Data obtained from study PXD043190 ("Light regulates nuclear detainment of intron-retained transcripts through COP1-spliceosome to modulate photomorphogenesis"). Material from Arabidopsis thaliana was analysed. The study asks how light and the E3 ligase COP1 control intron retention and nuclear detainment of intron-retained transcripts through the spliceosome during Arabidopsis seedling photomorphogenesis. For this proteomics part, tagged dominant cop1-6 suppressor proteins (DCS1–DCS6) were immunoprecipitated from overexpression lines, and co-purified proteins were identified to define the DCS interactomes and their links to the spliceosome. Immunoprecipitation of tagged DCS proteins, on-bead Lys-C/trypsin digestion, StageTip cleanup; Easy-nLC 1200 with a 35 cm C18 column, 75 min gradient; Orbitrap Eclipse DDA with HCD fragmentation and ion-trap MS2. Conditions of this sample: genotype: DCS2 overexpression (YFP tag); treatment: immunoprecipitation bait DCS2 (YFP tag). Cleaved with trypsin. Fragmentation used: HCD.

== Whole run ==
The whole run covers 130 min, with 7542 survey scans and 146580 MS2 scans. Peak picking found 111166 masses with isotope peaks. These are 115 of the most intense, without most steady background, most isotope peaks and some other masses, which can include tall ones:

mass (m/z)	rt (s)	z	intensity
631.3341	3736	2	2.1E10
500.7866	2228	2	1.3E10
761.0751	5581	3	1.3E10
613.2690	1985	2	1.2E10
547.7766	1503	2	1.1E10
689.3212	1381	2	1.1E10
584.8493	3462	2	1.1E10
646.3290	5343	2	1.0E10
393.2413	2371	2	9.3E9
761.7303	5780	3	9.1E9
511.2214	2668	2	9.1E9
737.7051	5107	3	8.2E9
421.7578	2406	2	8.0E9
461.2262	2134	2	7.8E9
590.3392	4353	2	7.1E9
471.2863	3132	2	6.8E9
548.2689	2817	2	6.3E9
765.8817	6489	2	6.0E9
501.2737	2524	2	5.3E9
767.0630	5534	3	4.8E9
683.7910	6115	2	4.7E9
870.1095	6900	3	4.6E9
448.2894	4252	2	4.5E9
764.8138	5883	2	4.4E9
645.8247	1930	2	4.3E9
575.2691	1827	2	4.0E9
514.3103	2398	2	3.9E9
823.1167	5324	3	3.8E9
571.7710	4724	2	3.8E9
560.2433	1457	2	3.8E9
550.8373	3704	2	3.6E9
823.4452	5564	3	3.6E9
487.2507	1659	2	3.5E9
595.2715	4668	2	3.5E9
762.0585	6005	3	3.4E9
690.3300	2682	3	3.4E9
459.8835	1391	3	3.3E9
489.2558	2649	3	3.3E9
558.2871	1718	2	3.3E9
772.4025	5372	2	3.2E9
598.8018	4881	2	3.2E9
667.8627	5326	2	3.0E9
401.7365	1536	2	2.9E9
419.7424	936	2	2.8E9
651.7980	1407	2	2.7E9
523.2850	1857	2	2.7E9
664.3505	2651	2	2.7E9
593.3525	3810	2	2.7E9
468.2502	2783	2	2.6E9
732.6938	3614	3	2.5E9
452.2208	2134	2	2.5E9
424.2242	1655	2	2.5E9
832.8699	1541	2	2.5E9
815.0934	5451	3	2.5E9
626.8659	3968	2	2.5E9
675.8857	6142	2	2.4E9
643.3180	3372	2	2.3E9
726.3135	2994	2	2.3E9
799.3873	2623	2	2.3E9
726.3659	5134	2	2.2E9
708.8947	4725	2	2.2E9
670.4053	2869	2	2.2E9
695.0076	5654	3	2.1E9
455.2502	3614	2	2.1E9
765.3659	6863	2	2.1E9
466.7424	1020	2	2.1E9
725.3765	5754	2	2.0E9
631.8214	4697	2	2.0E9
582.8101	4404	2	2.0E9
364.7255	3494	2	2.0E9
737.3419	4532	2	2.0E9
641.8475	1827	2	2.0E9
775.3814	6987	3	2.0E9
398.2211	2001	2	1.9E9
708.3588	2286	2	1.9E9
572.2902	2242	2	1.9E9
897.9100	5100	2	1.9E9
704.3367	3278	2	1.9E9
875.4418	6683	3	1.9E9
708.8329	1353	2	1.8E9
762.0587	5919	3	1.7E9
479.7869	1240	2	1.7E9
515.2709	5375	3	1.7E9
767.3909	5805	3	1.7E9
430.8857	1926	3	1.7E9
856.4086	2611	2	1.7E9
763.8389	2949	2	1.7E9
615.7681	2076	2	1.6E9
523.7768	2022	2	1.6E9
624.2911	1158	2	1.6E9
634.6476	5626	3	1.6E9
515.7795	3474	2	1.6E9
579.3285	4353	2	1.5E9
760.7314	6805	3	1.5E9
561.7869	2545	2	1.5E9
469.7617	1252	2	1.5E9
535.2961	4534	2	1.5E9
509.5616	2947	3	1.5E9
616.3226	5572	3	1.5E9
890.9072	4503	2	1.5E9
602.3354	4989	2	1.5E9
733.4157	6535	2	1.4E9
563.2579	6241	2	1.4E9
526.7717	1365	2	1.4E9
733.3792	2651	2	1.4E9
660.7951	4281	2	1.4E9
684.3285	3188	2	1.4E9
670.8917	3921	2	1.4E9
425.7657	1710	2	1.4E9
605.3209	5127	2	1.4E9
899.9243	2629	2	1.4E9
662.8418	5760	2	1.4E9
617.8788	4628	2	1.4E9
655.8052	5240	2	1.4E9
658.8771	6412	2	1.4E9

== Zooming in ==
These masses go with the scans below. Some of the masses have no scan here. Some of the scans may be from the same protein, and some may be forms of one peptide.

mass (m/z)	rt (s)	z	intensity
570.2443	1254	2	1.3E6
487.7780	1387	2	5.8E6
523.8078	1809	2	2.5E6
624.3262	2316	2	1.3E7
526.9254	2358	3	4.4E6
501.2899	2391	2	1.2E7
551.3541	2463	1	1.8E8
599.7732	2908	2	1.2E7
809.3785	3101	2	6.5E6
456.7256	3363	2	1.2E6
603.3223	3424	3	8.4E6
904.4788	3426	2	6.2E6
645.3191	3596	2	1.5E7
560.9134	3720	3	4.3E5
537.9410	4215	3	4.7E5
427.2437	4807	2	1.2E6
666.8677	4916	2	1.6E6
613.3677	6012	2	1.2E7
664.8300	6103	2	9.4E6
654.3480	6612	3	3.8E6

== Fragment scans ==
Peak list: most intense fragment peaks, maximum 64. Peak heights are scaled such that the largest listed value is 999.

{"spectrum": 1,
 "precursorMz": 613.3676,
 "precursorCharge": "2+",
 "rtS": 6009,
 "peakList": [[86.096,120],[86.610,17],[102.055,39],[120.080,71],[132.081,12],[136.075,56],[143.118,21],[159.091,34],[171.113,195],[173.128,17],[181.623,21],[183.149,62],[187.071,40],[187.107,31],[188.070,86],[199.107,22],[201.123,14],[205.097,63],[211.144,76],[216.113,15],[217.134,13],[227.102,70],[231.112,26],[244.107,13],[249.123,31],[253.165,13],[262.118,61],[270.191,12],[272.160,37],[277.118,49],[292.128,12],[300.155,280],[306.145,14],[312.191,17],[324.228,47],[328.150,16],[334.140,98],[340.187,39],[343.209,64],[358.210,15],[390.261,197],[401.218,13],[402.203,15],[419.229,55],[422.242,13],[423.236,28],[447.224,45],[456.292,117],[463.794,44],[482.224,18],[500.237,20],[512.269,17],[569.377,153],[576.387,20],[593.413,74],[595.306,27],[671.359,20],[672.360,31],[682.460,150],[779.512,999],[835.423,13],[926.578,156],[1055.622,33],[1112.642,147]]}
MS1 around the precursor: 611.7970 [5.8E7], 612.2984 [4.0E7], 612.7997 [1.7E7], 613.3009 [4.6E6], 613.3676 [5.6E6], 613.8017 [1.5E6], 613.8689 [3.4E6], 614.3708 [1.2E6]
Identified fragments: y2 +PA 187.107, y3 +R 343.209, y4 +I 456.292, y5 +I 569.377, y6 +L 682.460, y7 +P 779.512, y7++ 390.261, y8 +F 926.578, y8++ 463.794, y9 +E 1055.622, y10 +G 1112.642, b2 +IG 171.113, b3 +E 300.155, b4 +F 447.224, a2 143.118, a3 272.160, a4 419.229, int(PL-CO) 183.149, int(GE) 187.071, int(PL) 211.144, int(EF-CO) 249.123, int(IR) 270.191, int(EF) 277.118, int(PLI) 324.228, int(GEF) 334.140, int(FPL) 358.210, int(PLIIR) 593.413, Imm-L/I 86.096, Imm-E 102.055, Imm-F 120.080
Assignment: IGEFPLIIRPA
Probability: 99%
Protein: Carbamoyl phosphate synthase arginine-specific large chain, chloroplastic (CARB, Q42601)

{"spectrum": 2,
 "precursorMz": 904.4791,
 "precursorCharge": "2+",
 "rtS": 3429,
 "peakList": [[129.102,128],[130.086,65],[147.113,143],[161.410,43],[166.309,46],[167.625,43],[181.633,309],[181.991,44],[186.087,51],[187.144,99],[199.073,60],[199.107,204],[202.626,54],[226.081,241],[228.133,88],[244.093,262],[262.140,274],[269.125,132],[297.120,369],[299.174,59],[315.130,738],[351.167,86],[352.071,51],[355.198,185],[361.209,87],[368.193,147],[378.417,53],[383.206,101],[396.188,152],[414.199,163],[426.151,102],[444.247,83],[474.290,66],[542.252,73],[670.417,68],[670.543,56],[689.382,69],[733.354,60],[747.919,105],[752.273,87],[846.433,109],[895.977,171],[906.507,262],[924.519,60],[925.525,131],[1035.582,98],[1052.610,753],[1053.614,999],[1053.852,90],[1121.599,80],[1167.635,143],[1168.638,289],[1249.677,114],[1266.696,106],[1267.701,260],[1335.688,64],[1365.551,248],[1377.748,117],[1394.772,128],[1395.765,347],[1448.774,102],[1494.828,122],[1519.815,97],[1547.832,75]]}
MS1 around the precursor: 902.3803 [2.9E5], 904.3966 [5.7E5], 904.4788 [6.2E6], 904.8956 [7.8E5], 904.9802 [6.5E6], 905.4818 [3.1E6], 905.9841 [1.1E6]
Identified fragments: y1 +K 147.113, y2 +D 262.140, y3 +V 361.209, y4 +L 474.290, y6 +PV 670.417, y9 +PER 1052.610, y10 +D 1167.635, y11 +V 1266.696, y12 +Q 1394.772, b2 +EN 244.093, b3 +A 315.130, b4 +V 414.199, b5 +Q 542.252, y1-H2O 129.102, y1-NH3 130.086, y9-NH3 1035.582, y11-NH3 1249.677, y12-NH3 1377.748, y14-NH3 1547.832, b2-H2O 226.081, b3-H2O 297.120, b4-H2O 396.188, parent-NH3++ 895.977, int(NA) 186.087, int(VQ) 228.133, int(AVQ) 299.174, int(PER) 383.206
Assignment: ENAVQVDPERPVLVDK
Probability: 99%
Protein: Carbamoyl phosphate synthase arginine-specific large chain, chloroplastic (CARB, Q42601)

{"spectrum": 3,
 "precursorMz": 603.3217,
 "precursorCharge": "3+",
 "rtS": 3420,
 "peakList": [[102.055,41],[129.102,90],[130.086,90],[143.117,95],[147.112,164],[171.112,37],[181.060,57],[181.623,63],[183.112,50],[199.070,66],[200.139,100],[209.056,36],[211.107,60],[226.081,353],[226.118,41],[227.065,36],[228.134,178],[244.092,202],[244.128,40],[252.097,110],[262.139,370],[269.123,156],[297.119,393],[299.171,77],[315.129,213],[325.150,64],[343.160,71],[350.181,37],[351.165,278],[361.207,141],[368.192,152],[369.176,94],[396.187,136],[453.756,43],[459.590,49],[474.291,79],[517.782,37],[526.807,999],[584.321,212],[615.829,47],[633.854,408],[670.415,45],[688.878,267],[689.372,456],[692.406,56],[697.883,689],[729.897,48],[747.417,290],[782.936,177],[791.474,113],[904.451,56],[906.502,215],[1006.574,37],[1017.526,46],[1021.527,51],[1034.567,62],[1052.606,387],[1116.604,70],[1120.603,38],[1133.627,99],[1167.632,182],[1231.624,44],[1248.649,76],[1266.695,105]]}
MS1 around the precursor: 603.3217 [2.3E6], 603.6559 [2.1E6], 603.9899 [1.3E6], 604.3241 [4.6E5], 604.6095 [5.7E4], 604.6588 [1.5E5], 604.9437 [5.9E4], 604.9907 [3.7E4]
The same neutral mass as scan 2, in a different charge state and at about the same time. Recurring here: that scan's y1, y2, y3, y4, y6, y9, y10 and y11.
Identified fragments: y1 +K 147.112, y2 +D 262.139, y3 +V 361.207, y4 +L 474.291, y6 +PV 670.415, y9 +PER 1052.606, y9++ 526.807, y10 +D 1167.632, y10++ 584.321, y11 +V 1266.695, y11++ 633.854, y12++ +Q 697.883, y13++ +V 747.417, y14++ +A 782.936, b2 +EN 244.092, b3 +A 315.129, y1-H2O 129.102, y1-NH3 130.086, y2-H2O 244.128, y12-H2O++ 688.878, y12-NH3++ 689.372, b2-H2O 226.081, b2-NH3 227.065, b3-H2O 297.119, b4-H2O 396.187, a1 102.055, int(AV-CO) 143.117, int(AV) 171.112, int(VQ-CO) 200.139, int(VQ) 228.134, int(AVQ) 299.171, int(QVD) 343.160, int(PERPVL) 692.406
Assignment: ENAVQVDPERPVLVDK
Probability: 99%
Protein: Carbamoyl phosphate synthase arginine-specific large chain, chloroplastic (CARB, Q42601)

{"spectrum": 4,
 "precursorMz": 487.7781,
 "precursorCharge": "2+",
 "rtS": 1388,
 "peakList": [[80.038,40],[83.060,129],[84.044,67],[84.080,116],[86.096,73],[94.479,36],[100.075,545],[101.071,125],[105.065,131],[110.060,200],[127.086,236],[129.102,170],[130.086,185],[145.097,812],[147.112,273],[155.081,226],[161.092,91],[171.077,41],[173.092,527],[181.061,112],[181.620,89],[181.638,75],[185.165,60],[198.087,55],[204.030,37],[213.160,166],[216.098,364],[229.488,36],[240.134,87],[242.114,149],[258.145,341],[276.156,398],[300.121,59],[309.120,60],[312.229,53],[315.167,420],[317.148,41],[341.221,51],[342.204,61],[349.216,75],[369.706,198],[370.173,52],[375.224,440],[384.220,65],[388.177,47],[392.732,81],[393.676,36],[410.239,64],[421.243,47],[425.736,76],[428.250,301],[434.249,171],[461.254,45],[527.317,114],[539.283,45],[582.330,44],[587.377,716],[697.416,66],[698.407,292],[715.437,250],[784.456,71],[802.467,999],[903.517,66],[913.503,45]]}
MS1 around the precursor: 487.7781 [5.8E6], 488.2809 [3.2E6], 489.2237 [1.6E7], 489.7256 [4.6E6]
Identified fragments: y1 +K 147.112, y2 +E 276.156, y3 +V 375.224, y5 +VL 587.377, y6 +Q 715.437, y7 +S 802.467, y8 +T 903.517, b2 +AT 173.092, y1-H2O 129.102, y1-NH3 130.086, y2-H2O 258.145, y6-NH3 698.407, y6-H2O++ 349.216, y7-H2O 784.456, y7-H2O++ 392.732, b2-H2O 155.081, b3-H2O 242.114, b4-H2O 370.173, b6-H2O 582.330, a2 145.097, int(VL-CO) 185.165, int(SQ-H2O) 198.087, int(VL) 213.160, int(SQ) 216.098, int(VLV) 312.229, int(SQV) 315.167, int(TSQ) 317.148, int(QVL) 341.221, int(LVE) 342.204, int(SQVL) 428.250, Imm-E-H2O 84.044, Imm-K-NH3 84.080, Imm-L/I 86.096, Imm-Q 101.071
Assignment: ATSQVLVEK
Probability: 99%
Protein: Carbamoyl phosphate synthase arginine-specific large chain, chloroplastic (CARB, Q42601)

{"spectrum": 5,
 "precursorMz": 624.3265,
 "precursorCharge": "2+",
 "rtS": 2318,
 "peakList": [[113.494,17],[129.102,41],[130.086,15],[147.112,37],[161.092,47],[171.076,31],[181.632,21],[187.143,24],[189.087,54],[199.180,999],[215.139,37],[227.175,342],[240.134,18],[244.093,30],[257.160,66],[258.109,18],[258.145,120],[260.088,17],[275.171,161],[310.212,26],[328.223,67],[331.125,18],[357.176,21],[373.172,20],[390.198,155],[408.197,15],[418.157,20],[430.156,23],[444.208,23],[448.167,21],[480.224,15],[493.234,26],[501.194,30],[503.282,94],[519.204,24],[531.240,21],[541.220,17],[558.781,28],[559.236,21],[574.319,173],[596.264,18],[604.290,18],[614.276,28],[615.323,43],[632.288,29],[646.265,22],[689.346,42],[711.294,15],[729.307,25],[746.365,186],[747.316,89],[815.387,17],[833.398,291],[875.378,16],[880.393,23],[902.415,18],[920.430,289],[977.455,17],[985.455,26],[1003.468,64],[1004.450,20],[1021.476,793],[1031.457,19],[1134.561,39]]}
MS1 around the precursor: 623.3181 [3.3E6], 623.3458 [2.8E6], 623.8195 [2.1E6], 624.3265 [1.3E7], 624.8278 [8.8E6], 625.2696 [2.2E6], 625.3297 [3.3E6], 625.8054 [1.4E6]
Identified fragments: y1 +K 147.112, y2 +Q 275.171, y3 +D 390.198, y4 +L 503.282, y5 +A 574.319, y6 +D 689.346, y7 +G 746.365, y8 +S 833.398, y9 +S 920.430, y10 +T 1021.476, y11 +I 1134.561, b2 +LI 227.175, b3 +T 328.223, y1-H2O 129.102, y1-NH3 130.086, y2-H2O 257.160, y2-NH3 258.145, y3-NH3 373.172, y8-H2O 815.387, y8-H2O++ 408.197, y9-H2O 902.415, y10-H2O 1003.468, y10-NH3 1004.450, y11-H2O++ 558.781, b3-H2O 310.212, a2 199.180, parent-H2O++ 615.323, int(TS-CO) 161.092, int(TS-H2O) 171.076, int(IT-CO) 187.143, int(TS) 189.087, int(IT) 215.139, int(DQ) 244.093, int(SGD) 260.088, int(SGDA) 331.125, int(LDQ) 357.176
Assignment: LITSSGDALDQK
Probability: 99%
Protein: Carbamoyl phosphate synthase arginine-specific large chain, chloroplastic (CARB, Q42601)

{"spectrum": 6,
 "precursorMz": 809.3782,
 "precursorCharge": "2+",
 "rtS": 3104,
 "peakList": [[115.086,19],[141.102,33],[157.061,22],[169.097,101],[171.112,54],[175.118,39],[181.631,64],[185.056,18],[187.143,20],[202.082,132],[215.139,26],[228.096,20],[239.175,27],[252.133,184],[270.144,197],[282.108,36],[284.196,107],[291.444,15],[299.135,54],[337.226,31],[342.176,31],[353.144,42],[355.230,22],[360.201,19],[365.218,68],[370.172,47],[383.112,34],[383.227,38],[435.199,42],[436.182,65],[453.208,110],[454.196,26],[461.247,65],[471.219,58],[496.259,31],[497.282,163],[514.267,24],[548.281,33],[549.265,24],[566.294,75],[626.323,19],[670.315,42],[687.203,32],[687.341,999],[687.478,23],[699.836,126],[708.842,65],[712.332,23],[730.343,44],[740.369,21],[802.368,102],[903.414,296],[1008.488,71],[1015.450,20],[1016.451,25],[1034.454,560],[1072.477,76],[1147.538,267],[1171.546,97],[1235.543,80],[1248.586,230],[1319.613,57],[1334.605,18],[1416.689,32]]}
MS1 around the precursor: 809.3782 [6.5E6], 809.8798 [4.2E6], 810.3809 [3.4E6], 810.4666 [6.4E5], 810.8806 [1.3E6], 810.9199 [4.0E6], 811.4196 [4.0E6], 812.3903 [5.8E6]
Identified fragments: y1 +R 175.118, y3 +AN 360.201, y4 +T 461.247, y6 +PE 687.341, y7 +D 802.368, y8 +T 903.414, y9 +M 1034.454, y10 +I 1147.538, y11 +T 1248.586, y12 +A 1319.613, y13++ +P 708.842, b2 +SN 202.082, b3 +P 299.135, b4 +A 370.172, b5 +T 471.219, y6-NH3 670.315, y9-H2O 1016.451, y13-H2O++ 699.836, b2-NH3 185.056, b3-NH3 282.108, b4-NH3 353.144, b5-H2O 453.208, b5-NH3 454.196, b6-H2O 566.294, a4 342.176, int(PA-CO) 141.102, int(PA) 169.097, int(TI-CO) 187.143, int(TI) 215.139, int(PAT-H2O) 252.133, int(PAT) 270.144, int(PATI) 383.227, int(PATIM) 514.267
Assignment: SNPATIMTDPETANR
Probability: 99%
Protein: Carbamoyl phosphate synthase arginine-specific large chain, chloroplastic (CARB, Q42601)

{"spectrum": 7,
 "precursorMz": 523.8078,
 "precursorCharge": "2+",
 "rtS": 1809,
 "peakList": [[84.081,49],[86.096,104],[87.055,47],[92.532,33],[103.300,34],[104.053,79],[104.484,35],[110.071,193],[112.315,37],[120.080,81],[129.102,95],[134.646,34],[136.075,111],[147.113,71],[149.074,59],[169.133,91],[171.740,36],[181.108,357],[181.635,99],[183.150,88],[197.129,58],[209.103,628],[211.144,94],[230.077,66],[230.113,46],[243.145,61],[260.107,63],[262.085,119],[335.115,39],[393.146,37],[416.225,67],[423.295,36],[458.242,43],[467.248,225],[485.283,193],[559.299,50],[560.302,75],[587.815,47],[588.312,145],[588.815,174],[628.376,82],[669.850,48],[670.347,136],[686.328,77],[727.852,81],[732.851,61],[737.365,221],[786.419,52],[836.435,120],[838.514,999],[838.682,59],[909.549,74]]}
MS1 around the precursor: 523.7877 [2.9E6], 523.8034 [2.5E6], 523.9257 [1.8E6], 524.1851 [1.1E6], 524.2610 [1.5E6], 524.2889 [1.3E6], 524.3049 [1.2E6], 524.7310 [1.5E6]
Identified fragments: y4 416.225, y6 +LV 628.376, y8 +PI 838.514, y9 +A 909.549, b2 +HA 209.103, a2 181.108, int(PI-CO) 183.150, int(PI) 211.144, int(PILV) 423.295, Imm-L/I 86.096, Imm-H 110.071
Assignment: HAPILVGPSR
Probability: 65%
Protein: Folate synthesis bifunctional protein, mitochondrial (MitHPPK/DHPS, Q9SZV3), if the peptide is right

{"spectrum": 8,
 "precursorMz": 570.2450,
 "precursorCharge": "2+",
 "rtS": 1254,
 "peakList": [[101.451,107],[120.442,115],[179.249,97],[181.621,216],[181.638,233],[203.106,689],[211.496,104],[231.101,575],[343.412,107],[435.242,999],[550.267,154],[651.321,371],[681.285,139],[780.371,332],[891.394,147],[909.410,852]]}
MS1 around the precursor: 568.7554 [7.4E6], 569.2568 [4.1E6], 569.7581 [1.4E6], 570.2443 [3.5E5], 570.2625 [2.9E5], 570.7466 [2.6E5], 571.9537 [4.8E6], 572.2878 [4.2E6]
Identified fragments: y3 +PYR 435.242, y4 +D 550.267, y5 +T 651.321, y6 +E 780.371, y7 +E 909.410, b2 +TE 231.101, y7-H2O 891.394, a2 203.106
Assignment: TEEETDPYR
Probability: 99%
Protein: Metacaspase-1 (AMC1, Q7XJE6)

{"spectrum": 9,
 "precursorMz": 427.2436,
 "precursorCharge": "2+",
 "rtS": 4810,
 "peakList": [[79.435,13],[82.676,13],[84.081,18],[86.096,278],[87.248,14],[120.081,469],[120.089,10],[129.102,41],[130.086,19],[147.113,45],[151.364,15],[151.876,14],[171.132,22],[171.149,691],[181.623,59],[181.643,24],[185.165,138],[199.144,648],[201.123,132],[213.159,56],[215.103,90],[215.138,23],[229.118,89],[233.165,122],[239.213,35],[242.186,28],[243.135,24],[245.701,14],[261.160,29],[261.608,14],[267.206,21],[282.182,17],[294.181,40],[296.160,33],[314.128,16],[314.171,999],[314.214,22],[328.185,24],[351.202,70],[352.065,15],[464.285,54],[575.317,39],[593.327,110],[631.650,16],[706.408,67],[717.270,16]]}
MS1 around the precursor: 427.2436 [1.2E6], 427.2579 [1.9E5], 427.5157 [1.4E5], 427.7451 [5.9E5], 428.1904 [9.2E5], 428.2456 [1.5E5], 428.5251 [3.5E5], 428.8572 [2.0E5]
Identified fragments: y1 +K 147.113, y2 +F 294.181, y3 +G 351.202, y4 +L 464.285, y5 +E 593.327, y6 +L 706.408, b2 +FL 261.160, y1-H2O 129.102, y1-NH3 130.086, y5-H2O 575.317, a2 233.165, Imm-K-NH3 84.081, Imm-L/I 86.096, Imm-F 120.081
Assignment: FLELGFK
Probability: 95%
Protein: Carbamoyl phosphate synthase arginine-specific large chain, chloroplastic (CARB, Q42601)

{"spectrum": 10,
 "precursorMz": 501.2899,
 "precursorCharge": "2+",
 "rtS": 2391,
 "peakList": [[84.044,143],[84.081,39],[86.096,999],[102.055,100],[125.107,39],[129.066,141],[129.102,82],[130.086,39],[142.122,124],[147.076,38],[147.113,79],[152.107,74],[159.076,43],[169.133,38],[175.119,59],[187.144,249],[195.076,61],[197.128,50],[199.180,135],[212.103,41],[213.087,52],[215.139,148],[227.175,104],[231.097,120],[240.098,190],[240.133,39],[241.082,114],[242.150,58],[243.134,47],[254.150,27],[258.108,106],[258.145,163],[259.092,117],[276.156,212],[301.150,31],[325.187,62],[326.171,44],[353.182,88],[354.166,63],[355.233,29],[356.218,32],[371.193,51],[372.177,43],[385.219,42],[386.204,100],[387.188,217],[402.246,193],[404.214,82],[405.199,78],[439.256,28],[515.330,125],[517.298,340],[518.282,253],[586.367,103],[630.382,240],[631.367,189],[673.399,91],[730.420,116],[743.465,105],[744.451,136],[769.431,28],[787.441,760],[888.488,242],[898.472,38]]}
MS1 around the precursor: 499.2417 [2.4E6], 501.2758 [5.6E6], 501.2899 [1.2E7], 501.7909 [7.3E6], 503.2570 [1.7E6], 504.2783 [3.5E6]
Identified fragments: y1 +R 175.119, y4 +GGL 402.246, y5 +I 515.330, y6 +A 586.367, y7 +S 673.399, y8 +G 730.420, y9 +G 787.441, y10 +T 888.488, b2 +LT 215.139, y4-NH3 385.219, y9-H2O 769.431, b2-H2O 197.128, b3-H2O 254.150, a2 187.144, int(TG) 159.076, int(AIG) 242.150, Imm-L/I 86.096
Assignment: LTGGSAIGGLR
Probability: 99%
Protein: Metacaspase-1 (AMC1, Q7XJE6)

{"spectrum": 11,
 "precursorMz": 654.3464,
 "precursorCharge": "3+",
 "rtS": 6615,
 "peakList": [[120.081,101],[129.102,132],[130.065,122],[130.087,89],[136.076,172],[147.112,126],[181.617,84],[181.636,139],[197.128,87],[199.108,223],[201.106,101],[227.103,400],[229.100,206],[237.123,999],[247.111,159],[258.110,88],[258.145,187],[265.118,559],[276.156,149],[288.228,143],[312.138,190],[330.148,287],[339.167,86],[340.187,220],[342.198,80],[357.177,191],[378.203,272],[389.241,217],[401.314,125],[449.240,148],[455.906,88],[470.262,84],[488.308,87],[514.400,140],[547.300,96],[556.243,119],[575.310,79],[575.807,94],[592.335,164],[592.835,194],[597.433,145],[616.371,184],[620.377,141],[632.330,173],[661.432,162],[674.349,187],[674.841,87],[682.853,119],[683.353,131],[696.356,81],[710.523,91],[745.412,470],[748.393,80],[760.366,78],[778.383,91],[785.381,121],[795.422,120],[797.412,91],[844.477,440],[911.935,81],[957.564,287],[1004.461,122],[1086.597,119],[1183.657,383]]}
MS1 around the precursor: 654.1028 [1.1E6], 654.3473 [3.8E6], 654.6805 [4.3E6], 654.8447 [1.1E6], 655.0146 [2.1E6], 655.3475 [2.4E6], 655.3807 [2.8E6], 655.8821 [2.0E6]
Identified fragments: y1 +K 147.112, y2 +E 276.156, y3 +I 389.241, y4 +V 488.308, y5 +Q 616.371, y6 +E 745.412, y7 +V 844.477, y8 +L 957.564, y9 +E 1086.597, y10 +P 1183.657, y10++ 592.335, b2 +TY 265.118, b3 +I 378.203, b4 +A 449.240, b7 +PMT 778.383, y1-H2O 129.102, y1-NH3 130.087, y2-H2O 258.145, y13-NH3++ 748.393, b2-H2O 247.111, b7-H2O 760.366, a2 237.123, int(TP) 199.108, int(PM-CO) 201.106, int(PE) 227.103, int(PM) 229.100, int(EQ) 258.110, int(PMT-H2O) 312.138, int(PMT) 330.148, int(VEQ-H2O) 339.167, int(PEL) 340.187, int(VEQ) 357.177, int(LVEQ) 470.262, int(PMTPE) 556.243, int(PELVEQ) 696.356, Imm-Y 136.076, y10++ isotope 592.835
Assignment: TYIAPMTPELVEQVIEK
Probability: 99%
Protein: Carbamoyl phosphate synthase arginine-specific large chain, chloroplastic (CARB, Q42601)

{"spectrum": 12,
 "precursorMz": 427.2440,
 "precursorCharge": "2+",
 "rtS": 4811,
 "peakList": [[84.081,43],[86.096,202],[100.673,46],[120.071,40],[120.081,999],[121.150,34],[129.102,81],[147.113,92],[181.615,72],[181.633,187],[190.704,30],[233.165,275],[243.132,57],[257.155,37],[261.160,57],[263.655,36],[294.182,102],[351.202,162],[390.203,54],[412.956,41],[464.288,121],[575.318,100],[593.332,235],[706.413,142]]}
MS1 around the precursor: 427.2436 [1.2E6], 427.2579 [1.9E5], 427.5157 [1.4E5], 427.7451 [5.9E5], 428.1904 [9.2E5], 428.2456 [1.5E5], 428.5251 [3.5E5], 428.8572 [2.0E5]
The same precursor as scan 9 and at about the same time. Recurring here: scan 9's b2, y1, y2, y3, y4, y5 and y6.
Identified fragments: y1 +K 147.113, y2 +F 294.182, y3 +G 351.202, y4 +L 464.288, y5 +E 593.332, y6 +L 706.413, b2 +FL 261.160, b3 +E 390.203, y1-H2O 129.102, y5-H2O 575.318, a2 233.165, int(LE) 243.132, Imm-K-NH3 84.081, Imm-L/I 86.096, Imm-F 120.081
Assignment: FLELGFK
Probability: 99%
Protein: Carbamoyl phosphate synthase arginine-specific large chain, chloroplastic (CARB, Q42601)

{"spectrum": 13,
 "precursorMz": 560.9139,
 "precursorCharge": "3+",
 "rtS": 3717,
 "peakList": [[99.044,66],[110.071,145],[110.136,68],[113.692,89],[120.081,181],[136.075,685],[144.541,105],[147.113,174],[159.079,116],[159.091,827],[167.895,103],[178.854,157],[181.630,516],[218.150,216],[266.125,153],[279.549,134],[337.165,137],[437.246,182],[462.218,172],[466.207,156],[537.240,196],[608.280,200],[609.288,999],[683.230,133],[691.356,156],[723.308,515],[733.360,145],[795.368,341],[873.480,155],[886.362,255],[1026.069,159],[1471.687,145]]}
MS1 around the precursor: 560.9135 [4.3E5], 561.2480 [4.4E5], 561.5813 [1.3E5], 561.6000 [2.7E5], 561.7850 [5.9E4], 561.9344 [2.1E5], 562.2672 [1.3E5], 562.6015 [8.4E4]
Identified fragments: y1 +K 147.113, y2 +A 218.150, y4 +DE 462.218, y5 +F 609.288, y6 +W 795.368, b3 +AGH 266.125, b4 +A 337.165, b5 +E 466.207, b6 +A 537.240, b7 +A 608.280, b8 +D 723.308, b9 +Y 886.362, Imm-H 110.071, Imm-F 120.081, Imm-Y 136.075, Imm-W 159.091
Assignment: AGHAEAADYWFDEAK
Probability: 99%
Protein: Pentatricopeptide repeat-containing protein At5g04810, chloroplastic (PPR4, Q0WMY5)

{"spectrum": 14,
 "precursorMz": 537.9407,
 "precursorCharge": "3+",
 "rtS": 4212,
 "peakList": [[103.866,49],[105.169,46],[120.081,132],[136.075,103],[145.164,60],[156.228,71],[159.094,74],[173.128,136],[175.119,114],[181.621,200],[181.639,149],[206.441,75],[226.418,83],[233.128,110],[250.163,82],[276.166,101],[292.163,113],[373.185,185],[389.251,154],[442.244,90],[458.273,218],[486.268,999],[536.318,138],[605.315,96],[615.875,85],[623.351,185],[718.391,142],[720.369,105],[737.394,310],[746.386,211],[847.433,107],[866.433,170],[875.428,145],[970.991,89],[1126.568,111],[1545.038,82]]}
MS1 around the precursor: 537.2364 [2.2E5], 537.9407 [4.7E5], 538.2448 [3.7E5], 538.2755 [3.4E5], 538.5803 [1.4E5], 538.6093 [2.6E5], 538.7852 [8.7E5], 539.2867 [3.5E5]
Identified fragments: y1 +R 175.119, y2 +T 276.166, y3 +L 389.251, y4 +F 536.318, y5 +S 623.351, y6 +N 737.394, y7 +E 866.433, y9 +PY 1126.568, b3 +RDT 373.185, b4 +I 486.268, b5++ +P 292.163, b6 +Y 746.386, b7 +E 875.428, y6-NH3 720.369, a4 458.273, a6 718.391, a7 847.433, Imm-F 120.081, Imm-Y 136.075
Assignment: RDTIPYENSFLTR
Probability: 99%
Protein: Kinesin-like protein KIN-14B (KIN14B, Q9FKP4)

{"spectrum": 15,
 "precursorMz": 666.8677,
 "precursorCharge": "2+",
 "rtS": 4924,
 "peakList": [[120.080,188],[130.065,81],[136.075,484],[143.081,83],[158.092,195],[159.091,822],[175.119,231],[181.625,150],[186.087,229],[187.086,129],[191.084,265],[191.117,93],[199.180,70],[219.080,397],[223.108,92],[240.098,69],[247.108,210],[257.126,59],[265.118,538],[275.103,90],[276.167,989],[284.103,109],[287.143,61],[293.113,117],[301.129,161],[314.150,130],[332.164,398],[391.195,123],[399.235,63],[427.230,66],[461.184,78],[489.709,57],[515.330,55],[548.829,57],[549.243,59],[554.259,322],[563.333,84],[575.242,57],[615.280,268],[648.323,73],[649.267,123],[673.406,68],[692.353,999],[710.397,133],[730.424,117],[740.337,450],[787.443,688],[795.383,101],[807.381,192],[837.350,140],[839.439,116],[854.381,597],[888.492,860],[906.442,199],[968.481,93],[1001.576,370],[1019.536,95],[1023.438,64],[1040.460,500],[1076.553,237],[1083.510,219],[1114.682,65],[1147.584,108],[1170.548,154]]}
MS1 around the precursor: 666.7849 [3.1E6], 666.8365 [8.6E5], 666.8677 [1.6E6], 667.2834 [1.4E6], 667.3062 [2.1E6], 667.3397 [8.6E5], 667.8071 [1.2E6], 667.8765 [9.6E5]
Compared with scan 10, this peptide measures about 331.16 Da heavier. The peaks in common include scan 10's y1, y5, y7, y8, y9 and y10.
Identified fragments: y1 +R 175.119, y5 515.330, y7 +SA 673.406, y8 +G 730.424, y9 +G 787.443, y10 +T 888.492, y11 +L 1001.576, b2 +SM 219.080, b3 +L 332.164, y1-NH3 158.092, y12-H2O++ 548.829, b3-H2O 314.150, a2 191.084
Assignment: SMLLTGGSAIGGLR
Probability: 99%
Protein: Metacaspase-1 (AMC1, Q7XJE6)

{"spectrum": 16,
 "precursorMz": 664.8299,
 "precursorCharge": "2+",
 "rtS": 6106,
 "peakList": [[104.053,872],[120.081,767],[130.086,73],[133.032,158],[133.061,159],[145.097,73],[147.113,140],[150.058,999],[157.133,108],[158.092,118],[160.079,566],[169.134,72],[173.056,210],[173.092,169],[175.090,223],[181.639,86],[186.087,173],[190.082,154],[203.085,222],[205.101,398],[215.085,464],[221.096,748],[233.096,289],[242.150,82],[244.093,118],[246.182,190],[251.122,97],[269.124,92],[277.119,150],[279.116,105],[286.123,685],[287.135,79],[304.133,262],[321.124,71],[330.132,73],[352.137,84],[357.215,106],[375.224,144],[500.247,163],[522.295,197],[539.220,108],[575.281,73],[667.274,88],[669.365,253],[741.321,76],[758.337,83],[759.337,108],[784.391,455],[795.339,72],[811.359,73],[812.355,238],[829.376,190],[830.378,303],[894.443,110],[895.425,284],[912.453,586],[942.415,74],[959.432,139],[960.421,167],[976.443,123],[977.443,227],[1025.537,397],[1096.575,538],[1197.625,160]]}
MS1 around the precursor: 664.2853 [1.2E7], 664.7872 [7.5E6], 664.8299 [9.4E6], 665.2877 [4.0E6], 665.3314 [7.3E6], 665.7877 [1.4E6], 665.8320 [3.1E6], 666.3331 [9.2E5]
Identified fragments: y1 +K 147.113, y2 +V 246.182, y3 +E 375.224, y4 +F 522.295, y5 +F 669.365, y6 +D 784.391, y7 +Q 912.453, y8 +L 1025.537, y9 +A 1096.575, y10 +T 1197.625, b2 +MT 233.096, b3 +A 304.133, y1-NH3 130.086, y3-H2O 357.215, y7-H2O 894.443, y7-NH3 895.425, b2-H2O 215.085, b3-H2O 286.123, a2 205.101, int(TA-CO) 145.097, int(TA) 173.092, int(LQ) 242.150, int(QD) 244.093, int(FE) 277.119, int(DFFE) 539.220, Imm-M 104.053, Imm-F 120.081
Assignment: MTALQDFFEVK
Probability: 99%
Protein: Carbamoyl phosphate synthase arginine-specific large chain, chloroplastic (CARB, Q42601)

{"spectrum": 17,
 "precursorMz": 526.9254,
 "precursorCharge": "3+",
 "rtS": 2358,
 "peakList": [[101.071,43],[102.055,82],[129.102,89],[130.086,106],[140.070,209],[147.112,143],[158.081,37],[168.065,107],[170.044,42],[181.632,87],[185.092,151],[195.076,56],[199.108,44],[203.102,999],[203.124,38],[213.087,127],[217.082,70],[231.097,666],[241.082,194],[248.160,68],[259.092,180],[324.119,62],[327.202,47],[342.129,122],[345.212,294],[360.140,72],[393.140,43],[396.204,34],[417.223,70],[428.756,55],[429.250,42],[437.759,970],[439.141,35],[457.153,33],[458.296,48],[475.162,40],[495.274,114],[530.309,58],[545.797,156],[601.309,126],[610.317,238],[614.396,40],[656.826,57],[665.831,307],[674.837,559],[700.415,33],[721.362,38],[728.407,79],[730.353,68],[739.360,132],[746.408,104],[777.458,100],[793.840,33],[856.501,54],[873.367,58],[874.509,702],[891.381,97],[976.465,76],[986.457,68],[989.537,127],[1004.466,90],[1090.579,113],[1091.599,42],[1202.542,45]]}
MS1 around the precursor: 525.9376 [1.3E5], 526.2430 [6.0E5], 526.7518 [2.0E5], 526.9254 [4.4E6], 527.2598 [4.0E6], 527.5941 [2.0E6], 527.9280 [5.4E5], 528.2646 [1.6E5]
Against scan 8, this peptide measures about 439.28 Da heavier. The peaks in common include that scan's b2. Shifted by that mass: scan 8's y3 to 874.509 (y7 here), y4 to 989.537 (y8 here), y5 to 1090.579 (y9 here).
Identified fragments: y1 +K 147.112, y2 +T 248.160, y3 +P 345.212, y4 +I 458.296, y5 +R 614.396, y6 +Y 777.458, y7 +P 874.509, y7++ 437.759, y8 +D 989.537, y8++ 495.274, y9 +T 1090.579, y9++ 545.797, y10++ +E 610.317, y11++ +E 674.837, y12++ +E 739.360, b2 +TE 231.097, b3 +E 360.140, y1-H2O 129.102, y1-NH3 130.086, y3-H2O 327.202, y7-H2O 856.501, y7-H2O++ 428.756, y7-NH3++ 429.250, y10-H2O++ 601.309, y11-H2O++ 665.831, y12-H2O++ 730.353, b2-H2O 213.087, b3-H2O 342.129, a2 203.102, int(PT) 199.108, int(TD) 217.082, int(EE-H2O) 241.082, int(EE) 259.092, int(PYR) 417.223, int(PYRI) 530.309, int(PYRIPT) 728.407, Imm-E 102.055
Assignment: TEEETDPYRIPTK
Probability: 99%
Protein: Metacaspase-1 (AMC1, Q7XJE6)

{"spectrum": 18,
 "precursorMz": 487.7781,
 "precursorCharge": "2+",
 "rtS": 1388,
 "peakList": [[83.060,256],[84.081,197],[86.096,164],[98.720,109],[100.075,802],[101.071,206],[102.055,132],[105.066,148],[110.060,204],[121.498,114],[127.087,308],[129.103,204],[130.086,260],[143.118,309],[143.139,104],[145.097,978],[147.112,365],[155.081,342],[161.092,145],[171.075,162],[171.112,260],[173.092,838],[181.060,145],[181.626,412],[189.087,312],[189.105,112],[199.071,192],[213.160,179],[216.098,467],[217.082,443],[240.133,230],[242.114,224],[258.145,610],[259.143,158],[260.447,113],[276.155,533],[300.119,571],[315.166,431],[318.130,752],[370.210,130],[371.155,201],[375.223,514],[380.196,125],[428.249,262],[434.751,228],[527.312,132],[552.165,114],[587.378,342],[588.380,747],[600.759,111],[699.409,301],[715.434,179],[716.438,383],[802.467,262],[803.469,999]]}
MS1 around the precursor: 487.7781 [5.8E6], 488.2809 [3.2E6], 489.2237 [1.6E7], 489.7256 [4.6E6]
Same precursor as scan 4 and at about the same time. Shared peaks include scan 4's b2, y1, y2, y3, y5, y6 and y7.
Identified fragments: y1 +K 147.112, y2 +E 276.155, y3 +V 375.223, y5 +VL 587.378, y6 +Q 715.434, y7 +S 802.467, b2 +AT 173.092, b7 699.409, y1-H2O 129.103, y1-NH3 130.086, y2-H2O 258.145, b2-H2O 155.081, b3-H2O 242.114, b4-NH3 371.155, a2 145.097, int(SQV) 315.166, int(SQVL) 428.249, Imm-K-NH3 84.081, Imm-L/I 86.096, Imm-Q 101.071, Imm-E 102.055
Assignment: ATSQVLVEK
Probability: 99%
Protein: Carbamoyl phosphate synthase arginine-specific large chain, chloroplastic (CARB, Q42601)

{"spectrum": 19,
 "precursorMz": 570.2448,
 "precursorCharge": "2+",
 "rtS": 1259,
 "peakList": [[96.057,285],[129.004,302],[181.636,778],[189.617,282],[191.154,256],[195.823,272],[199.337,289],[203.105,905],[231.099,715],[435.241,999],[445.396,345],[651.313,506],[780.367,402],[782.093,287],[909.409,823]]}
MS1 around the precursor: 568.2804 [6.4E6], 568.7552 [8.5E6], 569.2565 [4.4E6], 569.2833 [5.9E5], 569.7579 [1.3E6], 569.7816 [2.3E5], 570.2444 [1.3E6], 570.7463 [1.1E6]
The same precursor as scan 8 and at about the same time. Recurring here: scan 8's b2, y3, y5, y6 and y7.
Identified fragments: y3 +PYR 435.241, y5 +TD 651.313, y6 +E 780.367, y7 +E 909.409, b2 +TE 231.099, a2 203.105
Assignment: TEEETDPYR
Probability: 99%
Protein: Metacaspase-1 (AMC1, Q7XJE6)

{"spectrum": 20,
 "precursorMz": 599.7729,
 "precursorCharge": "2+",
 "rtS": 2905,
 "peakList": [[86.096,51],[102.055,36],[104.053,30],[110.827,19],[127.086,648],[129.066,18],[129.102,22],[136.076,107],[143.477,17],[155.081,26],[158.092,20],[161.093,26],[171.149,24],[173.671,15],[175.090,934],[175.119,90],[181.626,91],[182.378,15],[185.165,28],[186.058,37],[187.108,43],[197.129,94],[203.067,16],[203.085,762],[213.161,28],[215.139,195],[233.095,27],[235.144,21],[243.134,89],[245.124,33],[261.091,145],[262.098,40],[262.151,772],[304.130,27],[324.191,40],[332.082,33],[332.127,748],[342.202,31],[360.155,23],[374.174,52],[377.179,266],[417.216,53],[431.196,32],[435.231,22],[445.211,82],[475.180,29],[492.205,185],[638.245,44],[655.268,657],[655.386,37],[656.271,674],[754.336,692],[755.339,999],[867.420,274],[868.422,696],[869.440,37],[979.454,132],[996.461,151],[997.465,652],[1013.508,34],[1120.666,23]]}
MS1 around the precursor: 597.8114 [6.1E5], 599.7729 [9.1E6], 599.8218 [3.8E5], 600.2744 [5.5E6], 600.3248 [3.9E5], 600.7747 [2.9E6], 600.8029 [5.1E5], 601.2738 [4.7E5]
Identified fragments: y1 +R 175.119, y2 +S 262.151, y3 +D 377.179, y4 +D 492.205, y5 +Y 655.268, y6 +V 754.336, y7 +I 867.420, y8 +E 996.461, b2 +AM 203.085, b3 +E 332.127, b4 +I 445.211, y1-NH3 158.092, y2-NH3 245.124, y3-NH3 360.155, y4-NH3 475.180, y5-NH3 638.245, a2 175.090, a3 304.130, a4 417.216, int(IV-CO) 185.165, int(DS) 203.067, int(IV) 213.161, int(EI-CO) 215.139, int(ME-CO) 233.095, int(EI) 243.134, int(ME) 261.091, int(EIV-H2O) 324.191, int(EIV) 342.202, int(MEI) 374.174, Imm-L/I 86.096, Imm-E 102.055, Imm-M 104.053, Imm-Y 136.076
Assignment: AMEIVYDDSR
Probability: 99%
Protein: Carbamoyl phosphate synthase arginine-specific large chain, chloroplastic (CARB, Q42601)

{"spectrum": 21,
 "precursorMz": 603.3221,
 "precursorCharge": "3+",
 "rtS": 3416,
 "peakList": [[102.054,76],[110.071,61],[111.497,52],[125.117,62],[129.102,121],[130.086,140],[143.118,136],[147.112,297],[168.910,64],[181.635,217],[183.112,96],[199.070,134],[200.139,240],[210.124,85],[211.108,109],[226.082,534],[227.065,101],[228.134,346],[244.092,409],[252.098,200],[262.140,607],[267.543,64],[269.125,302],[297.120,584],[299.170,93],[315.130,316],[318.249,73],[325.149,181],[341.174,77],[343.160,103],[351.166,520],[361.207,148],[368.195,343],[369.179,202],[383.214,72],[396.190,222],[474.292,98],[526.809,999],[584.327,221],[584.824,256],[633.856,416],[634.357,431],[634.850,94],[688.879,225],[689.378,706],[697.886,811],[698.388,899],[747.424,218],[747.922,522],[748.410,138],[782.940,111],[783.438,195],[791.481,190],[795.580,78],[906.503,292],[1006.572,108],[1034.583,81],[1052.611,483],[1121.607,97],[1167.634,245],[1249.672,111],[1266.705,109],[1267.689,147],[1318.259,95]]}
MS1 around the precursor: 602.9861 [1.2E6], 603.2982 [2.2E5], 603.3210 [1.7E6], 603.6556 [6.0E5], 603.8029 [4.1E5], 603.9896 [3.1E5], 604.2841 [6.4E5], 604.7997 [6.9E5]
Same neutral mass as scan 2, in a different charge state and at about the same time. The peaks in common include scan 2's b3, y1, y2, y3, y4, y9, y10 and y11.
Identified fragments: y1 +K 147.112, y2 +D 262.140, y3 +V 361.207, y4 +L 474.292, y9 1052.611, y9++ 526.809, y10 +D 1167.634, y10++ 584.327, y11 +V 1266.705, y11++ 633.856, y12++ +Q 697.886, y13++ +V 747.424, y14++ +A 782.940, b2 +EN 244.092, b3 +A 315.130, y1-H2O 129.102, y1-NH3 130.086, y11-NH3 1249.672, y12-H2O++ 688.879, y12-NH3++ 689.378, b2-H2O 226.082, b2-NH3 227.065, b3-H2O 297.120, b4-H2O 396.190, a1 102.054, int(VQ-CO) 200.139, int(VQ) 228.134, int(AVQ) 299.170, int(QVD) 343.160, y10++ isotope 584.824, y11++ isotope 634.357, y12++ isotope 698.388, y14++ isotope 783.438
Assignment: ENAVQVDPERPVLVDK
Probability: 99%
Protein: Carbamoyl phosphate synthase arginine-specific large chain, chloroplastic (CARB, Q42601)

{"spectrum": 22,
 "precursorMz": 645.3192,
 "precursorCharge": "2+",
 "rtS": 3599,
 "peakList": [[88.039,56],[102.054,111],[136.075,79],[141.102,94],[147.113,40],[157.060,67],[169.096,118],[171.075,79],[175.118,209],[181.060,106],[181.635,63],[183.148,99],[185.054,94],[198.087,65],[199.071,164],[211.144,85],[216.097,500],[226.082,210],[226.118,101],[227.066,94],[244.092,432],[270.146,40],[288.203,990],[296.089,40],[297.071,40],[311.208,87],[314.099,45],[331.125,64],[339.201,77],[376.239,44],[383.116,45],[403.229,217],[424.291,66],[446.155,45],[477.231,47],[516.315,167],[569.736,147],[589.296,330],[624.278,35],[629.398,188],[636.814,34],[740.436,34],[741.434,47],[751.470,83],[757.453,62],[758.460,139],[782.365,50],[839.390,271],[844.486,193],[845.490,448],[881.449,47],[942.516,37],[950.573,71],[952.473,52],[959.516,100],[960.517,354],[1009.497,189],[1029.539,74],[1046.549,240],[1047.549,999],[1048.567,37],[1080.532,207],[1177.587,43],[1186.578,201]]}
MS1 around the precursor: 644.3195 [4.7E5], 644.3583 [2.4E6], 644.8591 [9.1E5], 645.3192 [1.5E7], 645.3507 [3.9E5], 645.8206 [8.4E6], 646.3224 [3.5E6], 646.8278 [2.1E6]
Identified fragments: y1 +R 175.118, y2 +I 288.203, y3 +D 403.229, y4 +L 516.315, y5 +L 629.398, y6 +Q 757.453, y7 +S 844.486, y8 +D 959.516, y9 +S 1046.549, b2 +NE 244.092, b3 +S 331.125, b4 +D 446.155, y6-NH3 740.436, b2-H2O 226.082, b2-NH3 227.066, b3-NH3 314.099, a2 216.097, Imm-D 88.039, Imm-E 102.054
Assignment: NESDSQLLDIR
Probability: 99%
Protein: Rhodanese-like domain-containing protein 4A, chloroplastic (STR4A, Q56XR7)

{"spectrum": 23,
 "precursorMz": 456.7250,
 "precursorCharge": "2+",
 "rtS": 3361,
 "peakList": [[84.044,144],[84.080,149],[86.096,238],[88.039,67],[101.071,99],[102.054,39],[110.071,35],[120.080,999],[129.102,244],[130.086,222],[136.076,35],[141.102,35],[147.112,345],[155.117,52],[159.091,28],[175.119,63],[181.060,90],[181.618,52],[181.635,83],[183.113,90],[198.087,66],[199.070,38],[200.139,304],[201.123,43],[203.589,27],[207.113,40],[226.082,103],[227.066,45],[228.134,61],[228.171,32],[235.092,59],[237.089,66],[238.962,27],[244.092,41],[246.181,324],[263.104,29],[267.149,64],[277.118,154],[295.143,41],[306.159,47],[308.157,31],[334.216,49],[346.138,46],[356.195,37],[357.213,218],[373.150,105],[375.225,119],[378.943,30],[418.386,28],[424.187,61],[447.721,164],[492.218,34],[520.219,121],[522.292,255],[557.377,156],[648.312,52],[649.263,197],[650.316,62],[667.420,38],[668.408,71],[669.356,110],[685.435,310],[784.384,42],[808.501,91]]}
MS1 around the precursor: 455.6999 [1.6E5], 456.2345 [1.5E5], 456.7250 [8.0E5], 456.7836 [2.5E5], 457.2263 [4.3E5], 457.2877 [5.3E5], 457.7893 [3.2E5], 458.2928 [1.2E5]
Relative to scan 16, this peptide measures about 416.21 Da lighter. Recurring here: that scan's y1, y2, y3, y4, y5 and y6.
Identified fragments: y1 +K 147.112, y2 +V 246.181, y3 +E 375.225, y4 +F 522.292, y5 +F 669.356, y6 +D 784.384, b2 +QD 244.092, y1-H2O 129.102, y1-NH3 130.086, y2-H2O 228.171, y3-H2O 357.213, b2-H2O 226.082, b2-NH3 227.066, b3-H2O 373.150, b4-H2O 520.219, b5-H2O 649.263, a1 101.071, parent-H2O++ 447.721, int(DF) 263.104, int(FF-CO) 267.149, int(FE) 277.118, int(FF) 295.143, int(FFE) 424.187, Imm-E-H2O 84.044, Imm-K-NH3 84.080, Imm-D 88.039, Imm-E 102.054, Imm-F 120.080
Assignment: QDFFEVK
Probability: 99%
Protein: Carbamoyl phosphate synthase arginine-specific large chain, chloroplastic (CARB, Q42601)

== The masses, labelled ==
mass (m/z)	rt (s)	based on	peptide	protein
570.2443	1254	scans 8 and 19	TEEETDPYR	AMC1
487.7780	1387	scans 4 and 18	ATSQVLVEK	CARB
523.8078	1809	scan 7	HAPILVGPSR (uncertain)	MitHPPK/DHPS, if the peptide is right
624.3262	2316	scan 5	LITSSGDALDQK	CARB
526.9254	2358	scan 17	TEEETDPYRIPTK	AMC1
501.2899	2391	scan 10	LTGGSAIGGLR	AMC1
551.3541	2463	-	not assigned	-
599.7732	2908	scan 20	AMEIVYDDSR	CARB
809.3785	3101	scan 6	SNPATIMTDPETANR	CARB
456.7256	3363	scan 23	QDFFEVK	CARB
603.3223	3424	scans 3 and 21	ENAVQVDPERPVLVDK	CARB
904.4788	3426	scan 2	ENAVQVDPERPVLVDK	CARB
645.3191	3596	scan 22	NESDSQLLDIR	STR4A
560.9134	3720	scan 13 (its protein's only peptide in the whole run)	AGHAEAADYWFDEAK	PPR4 (rests on one peptide)
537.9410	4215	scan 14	RDTIPYENSFLTR	KIN14B
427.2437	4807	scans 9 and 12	FLELGFK	CARB
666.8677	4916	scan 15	SMLLTGGSAIGGLR	AMC1
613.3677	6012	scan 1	IGEFPLIIRPA	CARB
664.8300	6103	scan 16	MTALQDFFEVK	CARB
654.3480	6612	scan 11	TYIAPMTPELVEQVIEK	CARB

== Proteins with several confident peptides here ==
- Scans 1, 2, 3, 4, 5, 6, 9, 11, 12, 16, 18, 20, 21 and 23: 10 peptides of Carbamoyl phosphate synthase arginine-specific large chain, chloroplastic (CARB, Q42601). These scans cover residues 140-171, 253-263, 292-300, 827-836, 842-857, 1069-1075, 1119-1130 and 1170-1180 of its 1187 residues.
- Scans 8, 10, 15, 17 and 19: 4 peptides of Metacaspase-1 (AMC1, Q7XJE6). These scans cover residues 125-137 and 334-347 of its 367 residues.